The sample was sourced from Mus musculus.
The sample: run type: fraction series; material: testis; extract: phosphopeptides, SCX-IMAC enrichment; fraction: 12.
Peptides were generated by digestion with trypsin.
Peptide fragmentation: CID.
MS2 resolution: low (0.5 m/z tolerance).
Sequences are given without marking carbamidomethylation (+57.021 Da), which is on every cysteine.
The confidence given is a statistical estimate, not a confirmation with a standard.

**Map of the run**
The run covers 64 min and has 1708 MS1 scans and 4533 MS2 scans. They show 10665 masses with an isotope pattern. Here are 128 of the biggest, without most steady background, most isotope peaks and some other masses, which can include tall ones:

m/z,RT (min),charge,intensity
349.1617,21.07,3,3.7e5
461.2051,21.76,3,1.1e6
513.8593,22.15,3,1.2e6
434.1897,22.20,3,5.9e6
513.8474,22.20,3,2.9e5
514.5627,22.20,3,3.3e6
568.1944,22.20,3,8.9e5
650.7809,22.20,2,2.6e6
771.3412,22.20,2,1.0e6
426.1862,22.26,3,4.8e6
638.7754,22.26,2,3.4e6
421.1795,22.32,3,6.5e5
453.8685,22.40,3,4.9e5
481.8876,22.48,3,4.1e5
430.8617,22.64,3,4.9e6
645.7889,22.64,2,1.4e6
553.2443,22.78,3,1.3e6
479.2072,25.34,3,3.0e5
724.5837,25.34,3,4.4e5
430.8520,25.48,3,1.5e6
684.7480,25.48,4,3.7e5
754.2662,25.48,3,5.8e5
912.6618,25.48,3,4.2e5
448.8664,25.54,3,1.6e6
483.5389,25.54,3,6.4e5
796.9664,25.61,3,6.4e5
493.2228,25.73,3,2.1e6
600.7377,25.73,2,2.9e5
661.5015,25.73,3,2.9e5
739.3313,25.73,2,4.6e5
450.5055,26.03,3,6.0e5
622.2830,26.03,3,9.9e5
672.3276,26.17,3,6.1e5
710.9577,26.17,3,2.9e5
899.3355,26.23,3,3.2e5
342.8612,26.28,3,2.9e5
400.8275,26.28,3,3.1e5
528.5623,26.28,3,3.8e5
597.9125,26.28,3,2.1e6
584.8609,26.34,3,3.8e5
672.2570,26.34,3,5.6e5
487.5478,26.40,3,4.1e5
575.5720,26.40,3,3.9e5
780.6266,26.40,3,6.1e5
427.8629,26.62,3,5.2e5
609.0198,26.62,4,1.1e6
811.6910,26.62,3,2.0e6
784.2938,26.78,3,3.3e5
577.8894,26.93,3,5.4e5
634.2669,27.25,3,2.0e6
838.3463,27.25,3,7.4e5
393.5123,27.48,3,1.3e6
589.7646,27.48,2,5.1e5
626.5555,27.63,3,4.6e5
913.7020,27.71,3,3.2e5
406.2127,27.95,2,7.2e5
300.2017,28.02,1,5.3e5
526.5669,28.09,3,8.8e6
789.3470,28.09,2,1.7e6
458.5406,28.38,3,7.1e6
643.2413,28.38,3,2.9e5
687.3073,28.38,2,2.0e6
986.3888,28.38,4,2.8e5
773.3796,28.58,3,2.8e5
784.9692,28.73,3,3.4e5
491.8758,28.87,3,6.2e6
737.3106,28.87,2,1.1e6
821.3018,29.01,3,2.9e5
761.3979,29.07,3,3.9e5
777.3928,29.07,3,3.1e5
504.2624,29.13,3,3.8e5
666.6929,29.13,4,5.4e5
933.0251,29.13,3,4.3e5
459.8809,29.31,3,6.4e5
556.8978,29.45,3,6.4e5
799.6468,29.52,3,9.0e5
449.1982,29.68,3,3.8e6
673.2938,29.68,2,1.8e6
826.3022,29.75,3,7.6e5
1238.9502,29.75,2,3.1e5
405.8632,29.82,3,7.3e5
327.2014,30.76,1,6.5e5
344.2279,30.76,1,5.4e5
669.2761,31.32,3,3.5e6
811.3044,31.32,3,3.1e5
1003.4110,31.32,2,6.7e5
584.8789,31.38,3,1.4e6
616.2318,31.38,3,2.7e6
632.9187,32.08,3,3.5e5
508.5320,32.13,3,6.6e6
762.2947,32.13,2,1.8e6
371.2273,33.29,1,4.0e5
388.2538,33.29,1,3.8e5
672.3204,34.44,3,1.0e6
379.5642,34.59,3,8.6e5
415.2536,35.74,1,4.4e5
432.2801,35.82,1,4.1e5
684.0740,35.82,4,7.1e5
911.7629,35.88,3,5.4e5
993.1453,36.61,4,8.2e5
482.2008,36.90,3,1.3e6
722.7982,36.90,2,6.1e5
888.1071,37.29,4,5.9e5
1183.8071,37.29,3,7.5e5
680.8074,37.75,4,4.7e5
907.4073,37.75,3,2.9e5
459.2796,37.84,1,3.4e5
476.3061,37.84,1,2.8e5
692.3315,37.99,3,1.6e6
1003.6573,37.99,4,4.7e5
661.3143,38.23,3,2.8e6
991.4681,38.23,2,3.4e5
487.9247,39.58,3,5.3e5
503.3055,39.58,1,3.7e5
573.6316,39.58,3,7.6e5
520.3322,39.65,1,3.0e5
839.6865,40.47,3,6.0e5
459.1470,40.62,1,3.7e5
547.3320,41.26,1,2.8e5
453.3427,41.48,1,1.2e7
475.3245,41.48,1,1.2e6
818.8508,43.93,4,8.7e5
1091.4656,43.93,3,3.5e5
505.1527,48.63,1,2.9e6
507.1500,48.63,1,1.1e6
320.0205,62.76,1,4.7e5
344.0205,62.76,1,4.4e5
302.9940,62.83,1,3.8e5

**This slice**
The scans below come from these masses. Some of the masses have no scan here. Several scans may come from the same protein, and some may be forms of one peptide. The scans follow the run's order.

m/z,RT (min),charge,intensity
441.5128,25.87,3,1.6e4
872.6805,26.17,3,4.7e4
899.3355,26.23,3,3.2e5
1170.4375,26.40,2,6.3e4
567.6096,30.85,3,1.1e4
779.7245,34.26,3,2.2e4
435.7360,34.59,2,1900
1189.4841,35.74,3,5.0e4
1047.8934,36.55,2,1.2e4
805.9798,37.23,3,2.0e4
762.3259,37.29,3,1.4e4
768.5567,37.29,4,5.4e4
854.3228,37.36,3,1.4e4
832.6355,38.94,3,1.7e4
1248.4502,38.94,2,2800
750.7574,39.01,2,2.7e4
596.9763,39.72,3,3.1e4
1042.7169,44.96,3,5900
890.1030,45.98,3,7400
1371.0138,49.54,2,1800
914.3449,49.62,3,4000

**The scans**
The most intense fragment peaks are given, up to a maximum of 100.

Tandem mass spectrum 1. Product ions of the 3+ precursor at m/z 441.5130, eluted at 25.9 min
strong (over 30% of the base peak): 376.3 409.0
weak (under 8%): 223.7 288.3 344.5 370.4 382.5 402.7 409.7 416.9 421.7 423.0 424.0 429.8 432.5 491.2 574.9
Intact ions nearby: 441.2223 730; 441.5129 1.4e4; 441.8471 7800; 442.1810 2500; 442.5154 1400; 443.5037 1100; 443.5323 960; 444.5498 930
Call: none found

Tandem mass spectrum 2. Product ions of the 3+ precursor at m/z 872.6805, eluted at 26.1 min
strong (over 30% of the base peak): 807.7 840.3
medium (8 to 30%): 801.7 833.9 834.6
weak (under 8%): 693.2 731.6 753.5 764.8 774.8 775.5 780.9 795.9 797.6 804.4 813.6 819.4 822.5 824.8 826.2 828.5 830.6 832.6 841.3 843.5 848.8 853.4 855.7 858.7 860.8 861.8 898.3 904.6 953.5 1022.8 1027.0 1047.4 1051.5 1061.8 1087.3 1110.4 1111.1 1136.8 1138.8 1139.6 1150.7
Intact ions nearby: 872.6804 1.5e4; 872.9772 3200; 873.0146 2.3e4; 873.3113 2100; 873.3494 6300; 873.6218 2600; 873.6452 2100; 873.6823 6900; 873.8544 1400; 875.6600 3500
Call: unassigned

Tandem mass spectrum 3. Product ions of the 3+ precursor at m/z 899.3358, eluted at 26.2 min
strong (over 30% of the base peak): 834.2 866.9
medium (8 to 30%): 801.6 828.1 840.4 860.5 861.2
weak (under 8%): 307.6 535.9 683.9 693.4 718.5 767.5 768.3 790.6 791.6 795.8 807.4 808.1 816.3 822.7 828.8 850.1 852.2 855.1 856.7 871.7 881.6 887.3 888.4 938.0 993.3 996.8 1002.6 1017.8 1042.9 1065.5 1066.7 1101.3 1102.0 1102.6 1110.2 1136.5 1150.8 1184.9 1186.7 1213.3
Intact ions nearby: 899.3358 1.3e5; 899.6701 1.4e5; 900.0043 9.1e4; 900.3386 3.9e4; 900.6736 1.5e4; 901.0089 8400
Call: KTS[+79.9663]PAKENES[+79.9663]S[+79.9663]ES[+79.9663]EEEVSRPR (tentative); alternatively KTS[+79.9663]PAKENES[+79.9663]S[+79.9663]ESEEEVS[+79.9663]RPR (speculative); alternatively KTS[+79.9663]PAKENES[+79.9663]SES[+79.9663]EEEVS[+79.9663]RPR (speculative)
Annotation for the first candidate: 693.4 [b6], 807.4 [y12-H2O^2], 816.3 [y12^2], 866.9 [parent-H3PO4^3], 1002.6 [y15^2], 1101.3 [y18-H3PO4^2], 1150.8 [y18^2]

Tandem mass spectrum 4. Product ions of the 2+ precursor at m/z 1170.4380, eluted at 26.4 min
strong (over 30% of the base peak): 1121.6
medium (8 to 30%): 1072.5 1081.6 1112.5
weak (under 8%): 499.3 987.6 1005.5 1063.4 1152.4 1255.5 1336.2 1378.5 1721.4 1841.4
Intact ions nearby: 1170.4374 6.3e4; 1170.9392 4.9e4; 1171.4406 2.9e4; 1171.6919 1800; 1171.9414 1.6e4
Call: RRADS[+79.9663]ES[+79.9663]EEDEQESEEVR (tentative)
Annotation: 499.3 [b4], 987.6 [y8-H2O], 1005.5 [y8], 1063.4 [a8], 1121.6 [parent-H3PO4^2], 1378.5 [y11], 1721.4 [b13], 1841.4 [y14]

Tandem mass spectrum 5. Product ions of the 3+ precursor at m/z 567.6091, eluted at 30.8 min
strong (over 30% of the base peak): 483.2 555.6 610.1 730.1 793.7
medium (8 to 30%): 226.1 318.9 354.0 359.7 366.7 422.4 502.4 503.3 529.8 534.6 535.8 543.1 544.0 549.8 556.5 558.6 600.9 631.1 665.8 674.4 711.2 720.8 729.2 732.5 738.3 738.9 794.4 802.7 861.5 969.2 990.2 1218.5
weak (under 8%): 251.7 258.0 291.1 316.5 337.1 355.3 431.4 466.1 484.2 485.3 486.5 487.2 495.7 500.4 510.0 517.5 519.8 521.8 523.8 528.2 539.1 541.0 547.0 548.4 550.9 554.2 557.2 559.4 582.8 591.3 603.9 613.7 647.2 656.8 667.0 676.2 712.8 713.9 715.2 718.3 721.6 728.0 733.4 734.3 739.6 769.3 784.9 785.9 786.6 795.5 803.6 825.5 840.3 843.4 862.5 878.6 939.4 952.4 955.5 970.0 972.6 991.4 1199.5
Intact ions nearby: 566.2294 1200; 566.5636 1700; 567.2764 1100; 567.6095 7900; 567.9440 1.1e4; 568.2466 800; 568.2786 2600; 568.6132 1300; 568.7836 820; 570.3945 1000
Call: PQQEPMEETENLKK (firm)
Annotation: 226.1 [b2], 354.0 [b3], 366.7 [y6^2], 422.4 [y7-H2O^2], 431.4 [y7^2], 483.2 [b4], 502.4 [y4], 610.1 [y10^2], 674.4 [y11^2], 711.2 [b6], 732.5 [y6], 733.4 [y6 iso1], 738.3 [y12^2], 802.7 [y13^2], 840.3 [b7], 861.5 [y7], 969.2 [b8], 970.0 [b8 iso1], 1199.5 [b10], 1218.5 [y10]

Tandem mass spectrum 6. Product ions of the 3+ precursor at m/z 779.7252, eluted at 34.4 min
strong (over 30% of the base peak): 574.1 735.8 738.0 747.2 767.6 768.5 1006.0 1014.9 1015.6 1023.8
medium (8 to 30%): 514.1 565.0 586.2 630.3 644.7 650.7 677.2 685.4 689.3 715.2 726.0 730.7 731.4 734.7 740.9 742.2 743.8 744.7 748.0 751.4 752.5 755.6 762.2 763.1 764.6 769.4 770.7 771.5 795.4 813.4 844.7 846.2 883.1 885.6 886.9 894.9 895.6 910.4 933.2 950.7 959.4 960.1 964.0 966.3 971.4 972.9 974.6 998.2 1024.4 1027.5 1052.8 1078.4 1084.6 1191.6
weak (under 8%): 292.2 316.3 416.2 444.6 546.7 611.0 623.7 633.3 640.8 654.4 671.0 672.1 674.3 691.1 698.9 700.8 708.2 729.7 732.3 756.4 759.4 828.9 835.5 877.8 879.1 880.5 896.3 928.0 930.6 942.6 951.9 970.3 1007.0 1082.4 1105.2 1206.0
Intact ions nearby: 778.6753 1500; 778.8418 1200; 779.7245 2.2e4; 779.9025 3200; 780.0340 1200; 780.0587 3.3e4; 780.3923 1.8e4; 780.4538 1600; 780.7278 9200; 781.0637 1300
Call: YQQETNVSQLPGRPKS[+79.9663]PLSK (good); alternatively YQQETNVSQLPGRPKSPLS[+79.9663]K (speculative)
Annotation for the first candidate: 292.2 [b2], 574.1 [y10^2], 630.3 [y11^2], 633.3 [b5-NH3], 738.0 [y13^2], 747.2 [parent-H3PO4^3], 751.4 [b13^2], 844.7 [y15^2], 894.9 [y16^2], 959.4 [y17^2], 974.6 [y8-H2O or y18-H3PO4^2], 1023.8 [y18^2], 1052.8 [b18^2], 1078.4 [b9], 1191.6 [b10]

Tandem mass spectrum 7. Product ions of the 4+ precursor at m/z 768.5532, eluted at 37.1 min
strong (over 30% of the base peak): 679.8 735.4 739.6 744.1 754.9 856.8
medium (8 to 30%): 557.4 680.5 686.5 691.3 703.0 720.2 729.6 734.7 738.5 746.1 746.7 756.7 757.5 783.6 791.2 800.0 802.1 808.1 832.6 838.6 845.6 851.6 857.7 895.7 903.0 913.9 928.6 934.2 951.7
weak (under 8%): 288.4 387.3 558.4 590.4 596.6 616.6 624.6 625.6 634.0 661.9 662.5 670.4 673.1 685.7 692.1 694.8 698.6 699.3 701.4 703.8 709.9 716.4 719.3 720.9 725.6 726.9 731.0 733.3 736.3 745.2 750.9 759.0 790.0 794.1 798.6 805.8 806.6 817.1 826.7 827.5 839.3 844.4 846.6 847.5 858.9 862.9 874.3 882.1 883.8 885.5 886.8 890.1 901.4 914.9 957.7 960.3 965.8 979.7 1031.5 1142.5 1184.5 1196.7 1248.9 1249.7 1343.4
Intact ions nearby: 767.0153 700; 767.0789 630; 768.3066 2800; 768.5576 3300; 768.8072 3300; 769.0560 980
Call: AHDEEDDS[+79.9663]DGDDSEDPRGSSSTEGLVLR selected as M+1 (fair); alternatively AHEEDDDS[+79.9663]DGDDSEDPRGSSSTEGLVLR selected as M+1 (speculative)
Annotation for the first candidate: 387.3 [y3], 557.4 [y5], 558.4 [y5 iso1], 679.8 [y13^2], 686.5 [y6], 691.3 [b12^2], 734.7 [b13^2], 744.1 [parent-H3PO4^4], 802.1 [y15^2], 808.1 [b15-H3PO4^2], 838.6 [b23^3], 845.6 [y16^2], 856.8 [b15^2], 903.0 [y17^2], 928.6 [b26^3], 934.2 [b17-H3PO4^2], 1142.5 [b21^2]

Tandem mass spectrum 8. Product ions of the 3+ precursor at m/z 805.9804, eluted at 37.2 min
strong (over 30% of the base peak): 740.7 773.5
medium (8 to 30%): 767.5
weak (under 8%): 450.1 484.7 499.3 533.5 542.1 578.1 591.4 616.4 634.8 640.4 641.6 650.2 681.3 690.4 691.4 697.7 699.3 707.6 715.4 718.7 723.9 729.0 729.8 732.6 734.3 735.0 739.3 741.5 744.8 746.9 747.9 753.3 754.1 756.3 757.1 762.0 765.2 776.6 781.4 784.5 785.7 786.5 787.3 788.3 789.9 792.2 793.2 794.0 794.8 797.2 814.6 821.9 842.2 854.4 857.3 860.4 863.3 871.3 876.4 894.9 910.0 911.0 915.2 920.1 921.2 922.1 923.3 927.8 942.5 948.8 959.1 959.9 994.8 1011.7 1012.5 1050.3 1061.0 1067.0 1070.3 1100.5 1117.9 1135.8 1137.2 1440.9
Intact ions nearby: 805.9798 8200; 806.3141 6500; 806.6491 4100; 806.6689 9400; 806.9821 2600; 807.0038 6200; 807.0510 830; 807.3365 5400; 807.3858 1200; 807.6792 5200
Call: KRVDSES[+79.9663]DS[+79.9663]DSEDDINSVMK (fair); alternatively KRVDS[+79.9663]ESDS[+79.9663]DSEDDINSVMK (speculative)
Annotation for the first candidate: 578.1 [y5], 591.4 [b10-H3PO4^2], 699.3 [b12-H3PO4^2], 767.5 [y13^2], 773.5 [parent-H3PO4^3], 788.3 [y7-H2O], 814.6 [b14-H3PO4^2], 921.2 [y8], 922.1 [y8 iso1], 1137.2 [y10]

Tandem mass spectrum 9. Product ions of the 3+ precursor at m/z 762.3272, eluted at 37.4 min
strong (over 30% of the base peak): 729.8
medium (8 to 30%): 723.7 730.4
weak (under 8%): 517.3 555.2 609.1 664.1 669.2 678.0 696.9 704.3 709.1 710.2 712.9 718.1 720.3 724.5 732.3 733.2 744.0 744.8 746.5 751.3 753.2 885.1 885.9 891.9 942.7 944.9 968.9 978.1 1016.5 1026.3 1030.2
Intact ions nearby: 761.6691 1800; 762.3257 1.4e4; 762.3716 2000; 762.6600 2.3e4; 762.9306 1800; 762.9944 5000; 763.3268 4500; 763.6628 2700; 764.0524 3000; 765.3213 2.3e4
Call: S[+79.9663]SFDGSSLLSDKNDCKTESK (tentative); alternatively SS[+79.9663]FDGSSLLSDKNDCKTESK (speculative)
Annotation for the first candidate: 712.9 [y12^2], 729.8 [parent-H3PO4^3], 885.1 [y16^2], 942.7 [y17^2], 1026.3 [b18^2]

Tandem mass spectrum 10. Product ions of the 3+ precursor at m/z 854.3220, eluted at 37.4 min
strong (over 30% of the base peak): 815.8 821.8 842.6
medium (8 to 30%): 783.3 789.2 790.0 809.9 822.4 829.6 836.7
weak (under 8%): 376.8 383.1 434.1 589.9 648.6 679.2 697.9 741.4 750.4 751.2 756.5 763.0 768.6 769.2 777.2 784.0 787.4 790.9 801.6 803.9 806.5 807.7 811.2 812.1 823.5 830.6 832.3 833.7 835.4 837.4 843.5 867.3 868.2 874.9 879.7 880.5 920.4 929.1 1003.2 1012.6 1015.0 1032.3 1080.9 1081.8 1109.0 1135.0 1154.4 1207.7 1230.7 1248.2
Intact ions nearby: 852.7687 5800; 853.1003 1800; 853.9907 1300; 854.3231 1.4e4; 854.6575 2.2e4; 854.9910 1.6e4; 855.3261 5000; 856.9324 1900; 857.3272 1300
Call: ERDHS[+79.9663]PT[+79.9663]PSVFNS[+79.9663]DEERYR (tentative); alternatively ERDHS[+79.9663]PTPS[+79.9663]VFNS[+79.9663]DEERYR (speculative); alternatively ERDHS[+79.9663]PT[+79.9663]PSVFNSDEERY[+79.9663]R (speculative); alternatively ERDHS[+79.9663]PT[+79.9663]PS[+79.9663]VFNSDEERYR (speculative)
Annotation for the first candidate: 376.8 [y5^2], 383.1 [b3-H2O], 697.9 [y10^2], 821.8 [parent-H3PO4^3], 867.3 [y6], 868.2 [y6 iso1], 929.1 [y14^2], 1032.3 [y16-H3PO4^2], 1080.9 [y16^2]

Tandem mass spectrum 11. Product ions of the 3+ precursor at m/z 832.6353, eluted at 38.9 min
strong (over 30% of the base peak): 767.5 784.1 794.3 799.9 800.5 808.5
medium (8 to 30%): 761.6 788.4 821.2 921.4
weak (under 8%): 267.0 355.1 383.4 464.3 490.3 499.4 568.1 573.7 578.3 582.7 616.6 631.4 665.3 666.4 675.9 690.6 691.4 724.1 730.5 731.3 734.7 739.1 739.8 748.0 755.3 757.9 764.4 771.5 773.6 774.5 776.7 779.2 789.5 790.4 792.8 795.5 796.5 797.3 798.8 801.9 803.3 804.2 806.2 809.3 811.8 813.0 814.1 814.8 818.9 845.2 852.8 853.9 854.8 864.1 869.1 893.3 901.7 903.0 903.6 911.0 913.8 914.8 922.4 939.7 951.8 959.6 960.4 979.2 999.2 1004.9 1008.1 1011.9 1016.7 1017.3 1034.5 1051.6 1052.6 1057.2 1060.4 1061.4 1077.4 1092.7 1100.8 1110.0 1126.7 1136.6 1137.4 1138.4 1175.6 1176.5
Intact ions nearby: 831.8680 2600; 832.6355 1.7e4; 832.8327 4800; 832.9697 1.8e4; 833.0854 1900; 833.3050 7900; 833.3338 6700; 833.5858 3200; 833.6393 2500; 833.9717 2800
Call: KRVDS[+79.9663]ES[+79.9663]DS[+79.9663]DSEDDINSVMK (good)
Annotation: 464.3 [y4], 490.3 [b8-H3PO4^2], 499.4 [b4], 573.7 [b9-H3PO4^2], 578.3 [y5], 631.4 [b10-H3PO4^2], 767.5 [y13^2], 784.1 [b19^3], 788.4 [b12^2 or y7-H2O], 799.9 [parent-H3PO4^3], 921.4 [y8], 922.4 [y8 iso1], 1077.4 [b8], 1126.7 [b19-H3PO4^2], 1137.4 [y10], 1138.4 [y10 iso1]

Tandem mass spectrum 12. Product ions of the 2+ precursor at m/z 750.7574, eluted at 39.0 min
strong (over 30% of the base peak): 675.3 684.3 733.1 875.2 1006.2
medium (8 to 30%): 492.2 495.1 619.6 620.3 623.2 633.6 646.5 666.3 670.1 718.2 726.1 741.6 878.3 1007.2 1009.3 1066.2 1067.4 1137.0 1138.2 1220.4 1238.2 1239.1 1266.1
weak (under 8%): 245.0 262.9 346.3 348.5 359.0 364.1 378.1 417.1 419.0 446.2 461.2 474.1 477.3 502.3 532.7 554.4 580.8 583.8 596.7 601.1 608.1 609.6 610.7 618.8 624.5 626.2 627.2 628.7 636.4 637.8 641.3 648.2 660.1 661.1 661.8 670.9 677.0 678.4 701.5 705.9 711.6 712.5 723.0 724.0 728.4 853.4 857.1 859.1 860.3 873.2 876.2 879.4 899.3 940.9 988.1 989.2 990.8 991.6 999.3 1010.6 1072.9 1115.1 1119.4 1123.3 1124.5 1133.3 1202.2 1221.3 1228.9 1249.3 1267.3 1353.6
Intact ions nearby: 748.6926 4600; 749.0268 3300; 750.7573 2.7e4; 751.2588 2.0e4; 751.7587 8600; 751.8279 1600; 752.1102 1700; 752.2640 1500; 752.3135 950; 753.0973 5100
Call: FSEMMDHMGGDED (firm)
Annotation: 245.0 [y2-H2O], 262.9 [y2], 364.1 [b3], 378.1 [y3], 417.1 [y4-H2O], 474.1 [y5-H2O], 492.2 [y5], 495.1 [b4], 608.1 [b5-H2O], 619.6 [b11^2], 623.2 [y6], 626.2 [b5], 627.2 [b5 iso1], 633.6 [y11^2], 675.3 [b12-H2O^2], 684.3 [b12^2], 741.6 [parent-H2O^2], 875.2 [y8], 876.2 [y8 iso1], 878.3 [b7], 879.4 [b7 iso1], 988.1 [y9-H2O], 989.2 [y9-H2O iso1], 1006.2 [y9], 1007.2 [y9 iso1], 1009.3 [b8], 1066.2 [b9], 1067.4 [b9 iso1], 1123.3 [b10], 1124.5 [b10 iso1], 1137.0 [y10], 1138.2 [y10 iso1], 1220.4 [b11-H2O], 1221.3 [b11-H2O iso1], 1238.2 [b11], 1239.1 [b11 iso1], 1266.1 [y11], 1267.3 [y11 iso1]

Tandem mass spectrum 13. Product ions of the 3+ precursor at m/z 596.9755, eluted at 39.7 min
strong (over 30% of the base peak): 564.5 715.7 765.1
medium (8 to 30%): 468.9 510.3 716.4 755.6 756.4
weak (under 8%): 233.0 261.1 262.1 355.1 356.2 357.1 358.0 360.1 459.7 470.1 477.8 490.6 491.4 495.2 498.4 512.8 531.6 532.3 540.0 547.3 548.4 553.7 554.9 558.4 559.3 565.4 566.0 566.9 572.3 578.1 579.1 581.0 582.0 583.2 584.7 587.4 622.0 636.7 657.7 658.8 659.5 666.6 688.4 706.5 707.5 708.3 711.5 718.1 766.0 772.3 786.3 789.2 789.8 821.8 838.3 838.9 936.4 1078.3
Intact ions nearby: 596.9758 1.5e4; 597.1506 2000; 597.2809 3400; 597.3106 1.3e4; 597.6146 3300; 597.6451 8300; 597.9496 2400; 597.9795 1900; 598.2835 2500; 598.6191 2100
Call: LFVIRGS[+79.9663]PQQIDHAK (firm)
Annotation: 233.0 [a2], 261.1 [b2], 355.1 [y3], 468.9 [y8^2], 490.6 [b9-H3PO4^2], 510.3 [y13^3], 564.5 [parent-H3PO4^3], 583.2 [y5], 658.8 [y11^2], 666.6 [y12-H3PO4^2], 711.5 [y6], 715.7 [y12^2], 755.6 [y13-H2O^2 or b7-H3PO4], 765.1 [y13^2], 838.3 [y14^2]

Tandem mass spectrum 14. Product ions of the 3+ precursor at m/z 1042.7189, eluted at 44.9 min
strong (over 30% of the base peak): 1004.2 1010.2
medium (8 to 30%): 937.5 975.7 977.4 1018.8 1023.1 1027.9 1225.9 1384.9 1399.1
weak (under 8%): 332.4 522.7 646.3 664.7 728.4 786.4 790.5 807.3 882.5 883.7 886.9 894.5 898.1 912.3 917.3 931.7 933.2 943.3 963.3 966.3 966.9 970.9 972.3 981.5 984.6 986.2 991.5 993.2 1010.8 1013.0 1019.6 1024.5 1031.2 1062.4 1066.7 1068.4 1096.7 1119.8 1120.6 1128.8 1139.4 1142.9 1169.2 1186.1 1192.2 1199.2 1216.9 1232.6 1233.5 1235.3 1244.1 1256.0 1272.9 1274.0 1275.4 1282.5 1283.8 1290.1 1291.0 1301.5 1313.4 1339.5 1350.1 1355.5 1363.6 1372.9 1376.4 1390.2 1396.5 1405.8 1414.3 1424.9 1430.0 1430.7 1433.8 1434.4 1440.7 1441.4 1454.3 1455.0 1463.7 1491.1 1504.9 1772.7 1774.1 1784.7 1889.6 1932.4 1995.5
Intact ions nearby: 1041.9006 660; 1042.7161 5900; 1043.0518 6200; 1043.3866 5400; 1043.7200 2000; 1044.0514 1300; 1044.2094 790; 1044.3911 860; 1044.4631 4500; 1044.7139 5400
Call: VTETEDDS[+79.9663]DS[+79.9663]DSDDDEDDVHVTIGDIK (fair); alternatively VTETEDDS[+79.9663]DSDS[+79.9663]DDDEDDVHVTIGDIK (speculative); alternatively VTET[+79.9663]EDDSDS[+79.9663]DSDDDEDDVHVTIGDIK (speculative)
Annotation for the first candidate: 646.3 [y6], 790.5 [b7], 882.5 [y8], 886.9 [y16^2], 966.9 [b17-H3PO4^2], 977.4 [y26-H3PO4^3], 981.5 [y9], 1004.2 [y26-H2O^3 or y26-NH3^3], 1010.2 [parent-H3PO4^3], 1018.8 [y18-H2O^2], 1024.5 [b18-H3PO4^2], 1027.9 [y18^2], 1096.7 [y10], 1192.2 [b21-H3PO4^2], 1225.9 [y21^2], 1350.1 [y24-H3PO4^2], 1384.9 [b25-H3PO4^2], 1399.1 [y24^2], 1441.4 [b12], 1463.7 [y25^2], 1772.7 [y16]

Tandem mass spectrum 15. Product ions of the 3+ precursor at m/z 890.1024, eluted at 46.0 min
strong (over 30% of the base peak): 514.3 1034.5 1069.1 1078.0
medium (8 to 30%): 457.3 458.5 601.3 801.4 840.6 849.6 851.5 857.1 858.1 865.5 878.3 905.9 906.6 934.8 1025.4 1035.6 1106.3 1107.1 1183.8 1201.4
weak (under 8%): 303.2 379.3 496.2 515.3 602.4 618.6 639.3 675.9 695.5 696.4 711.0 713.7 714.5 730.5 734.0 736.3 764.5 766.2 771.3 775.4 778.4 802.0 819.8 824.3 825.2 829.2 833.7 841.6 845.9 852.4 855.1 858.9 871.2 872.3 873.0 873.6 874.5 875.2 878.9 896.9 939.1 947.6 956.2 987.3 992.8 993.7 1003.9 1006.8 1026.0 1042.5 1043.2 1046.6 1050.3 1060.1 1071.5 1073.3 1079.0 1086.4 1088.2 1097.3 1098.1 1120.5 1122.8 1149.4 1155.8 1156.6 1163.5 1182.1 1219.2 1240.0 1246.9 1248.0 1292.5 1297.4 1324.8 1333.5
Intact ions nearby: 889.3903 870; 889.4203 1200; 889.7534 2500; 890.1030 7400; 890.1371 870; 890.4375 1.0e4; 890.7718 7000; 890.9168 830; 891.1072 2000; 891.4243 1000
Call: GSQHS[+79.9663]PTRPAAAATAAAALGSLSGPGGAR (fair); alternatively GSQHSPTRPAAAAT[+79.9663]AAAALGSLSGPGGAR (speculative); alternatively GS[+79.9663]QHSPTRPAAAATAAAALGSLSGPGGAR (speculative)
Annotation for the first candidate: 303.2 [y3], 457.3 [y5], 514.3 [y6], 515.3 [y6 iso1], 601.3 [y7], 602.4 [y7 iso1], 801.4 [y9], 840.6 [b18-H2O^2 or y10-H2O], 849.6 [b18^2], 857.1 [b19-H3PO4^2], 905.9 [b19^2], 934.8 [b20^2], 947.6 [y22^2], 1025.4 [b22-H2O^2 or y12-NH3], 1034.5 [b22^2], 1042.5 [y12], 1046.6 [y24^2], 1069.1 [b23-H2O^2], 1078.0 [b23^2], 1106.3 [b25-H3PO4^2 or b24^2], 1183.8 [b26^2]

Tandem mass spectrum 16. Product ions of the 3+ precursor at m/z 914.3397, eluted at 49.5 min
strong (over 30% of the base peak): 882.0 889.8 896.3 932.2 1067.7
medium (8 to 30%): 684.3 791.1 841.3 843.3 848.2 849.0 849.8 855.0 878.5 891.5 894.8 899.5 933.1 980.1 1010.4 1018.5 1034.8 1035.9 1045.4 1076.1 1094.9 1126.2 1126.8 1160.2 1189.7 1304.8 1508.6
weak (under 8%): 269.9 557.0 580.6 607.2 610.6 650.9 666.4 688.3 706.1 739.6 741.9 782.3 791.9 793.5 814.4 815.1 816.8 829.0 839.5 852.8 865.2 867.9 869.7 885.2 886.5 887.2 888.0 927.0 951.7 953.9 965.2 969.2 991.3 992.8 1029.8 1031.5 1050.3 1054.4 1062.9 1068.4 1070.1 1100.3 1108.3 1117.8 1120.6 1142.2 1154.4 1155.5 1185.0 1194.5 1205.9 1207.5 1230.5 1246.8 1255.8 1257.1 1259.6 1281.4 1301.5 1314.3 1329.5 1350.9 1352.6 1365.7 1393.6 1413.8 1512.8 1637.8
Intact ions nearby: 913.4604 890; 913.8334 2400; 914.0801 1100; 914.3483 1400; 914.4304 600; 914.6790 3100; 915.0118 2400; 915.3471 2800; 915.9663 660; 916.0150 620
Call: FSEMMDHMGGDEDVDLPEVDGADDD (firm)
Annotation: 607.2 [y6], 684.3 [b12^2], 706.1 [y7], 741.9 [b13^2], 791.1 [b14^2], 849.0 [b15^2], 896.3 [b16-H2O^2], 932.2 [y9], 933.1 [y9 iso1], 953.9 [b17^2], 991.3 [b8-H2O], 1018.5 [b18^2], 1045.4 [y10], 1067.7 [b19^2], 1160.2 [y11], 1189.7 [b22^2 or y22^2], 1259.6 [y12], 1304.8 [b24^2]

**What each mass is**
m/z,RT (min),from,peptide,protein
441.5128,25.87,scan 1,unknown,-
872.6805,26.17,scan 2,unknown,-
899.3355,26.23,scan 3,KTS[+79.9663]PAKENES[+79.9663]S[+79.9663]ES[+79.9663]EEEVSRPR (site uncertain),Nipbl
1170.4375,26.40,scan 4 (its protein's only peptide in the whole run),RRADS[+79.9663]ES[+79.9663]EEDEQESEEVR (uncertain),"Splicing factor C9orf78 homolog (Q3TQI7), if the peptide is right (rests on one peptide)"
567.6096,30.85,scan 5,PQQEPMEETENLKK,Pcm1
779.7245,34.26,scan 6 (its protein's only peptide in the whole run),YQQETNVSQLPGRPKS[+79.9663]PLSK (site uncertain),Tanc2 (rests on one peptide)
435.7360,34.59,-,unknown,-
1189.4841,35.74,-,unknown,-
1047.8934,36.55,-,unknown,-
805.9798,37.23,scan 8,KRVDSES[+79.9663]DS[+79.9663]DSEDDINSVMK (site uncertain),Nipbl
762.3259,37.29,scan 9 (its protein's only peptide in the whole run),S[+79.9663]SFDGSSLLSDKNDCKTESK (site uncertain),Gramd2b (rests on one peptide)
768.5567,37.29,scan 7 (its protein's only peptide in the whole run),AHDEEDDS[+79.9663]DGDDSEDPRGSSSTEGLVLR selected as M+1 (uncertain),"Predicted gene, 21928 (A0ABA7IXB9), if the peptide is right (rests on one peptide)"
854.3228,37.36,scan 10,ERDHS[+79.9663]PT[+79.9663]PSVFNS[+79.9663]DEERYR (site uncertain),Fip1l1
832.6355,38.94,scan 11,KRVDS[+79.9663]ES[+79.9663]DS[+79.9663]DSEDDINSVMK,Nipbl
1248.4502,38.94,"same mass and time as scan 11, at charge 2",KRVDS[+79.9663]ES[+79.9663]DS[+79.9663]DSEDDINSVMK,Nipbl
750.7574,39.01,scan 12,FSEMMDHMGGDED,Ptges3
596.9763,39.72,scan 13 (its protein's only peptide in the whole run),LFVIRGS[+79.9663]PQQIDHAK,Khsrp (rests on one peptide)
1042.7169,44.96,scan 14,VTETEDDS[+79.9663]DS[+79.9663]DSDDDEDDVHVTIGDIK (site uncertain),Fip1l1
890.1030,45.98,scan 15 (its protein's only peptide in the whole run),GSQHS[+79.9663]PTRPAAAATAAAALGSLSGPGGAR (site uncertain),Glcci1 (rests on one peptide)
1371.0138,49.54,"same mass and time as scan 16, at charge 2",FSEMMDHMGGDEDVDLPEVDGADDD,Ptges3
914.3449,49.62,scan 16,FSEMMDHMGGDEDVDLPEVDGADDD,Ptges3

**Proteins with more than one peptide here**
- Scans 3, 8 and 11: 2 peptides of Nipped-B-like protein (Nipbl, Q6KCD5). These scans cover residues 2475-2495 and 2499-2518 of its 2798 residues.
- Scans 10 and 14: 2 peptides of Pre-mRNA 3'-end-processing factor FIP1 (Fip1l1, Q9D824). These scans cover residues 77-103 and 475-493 of its 581 residues.
- Scans 12 and 16: 2 peptides of Prostaglandin E synthase 3 (Ptges3, Q9R0Q7). These scans cover residues 123-147 of its 160 residues.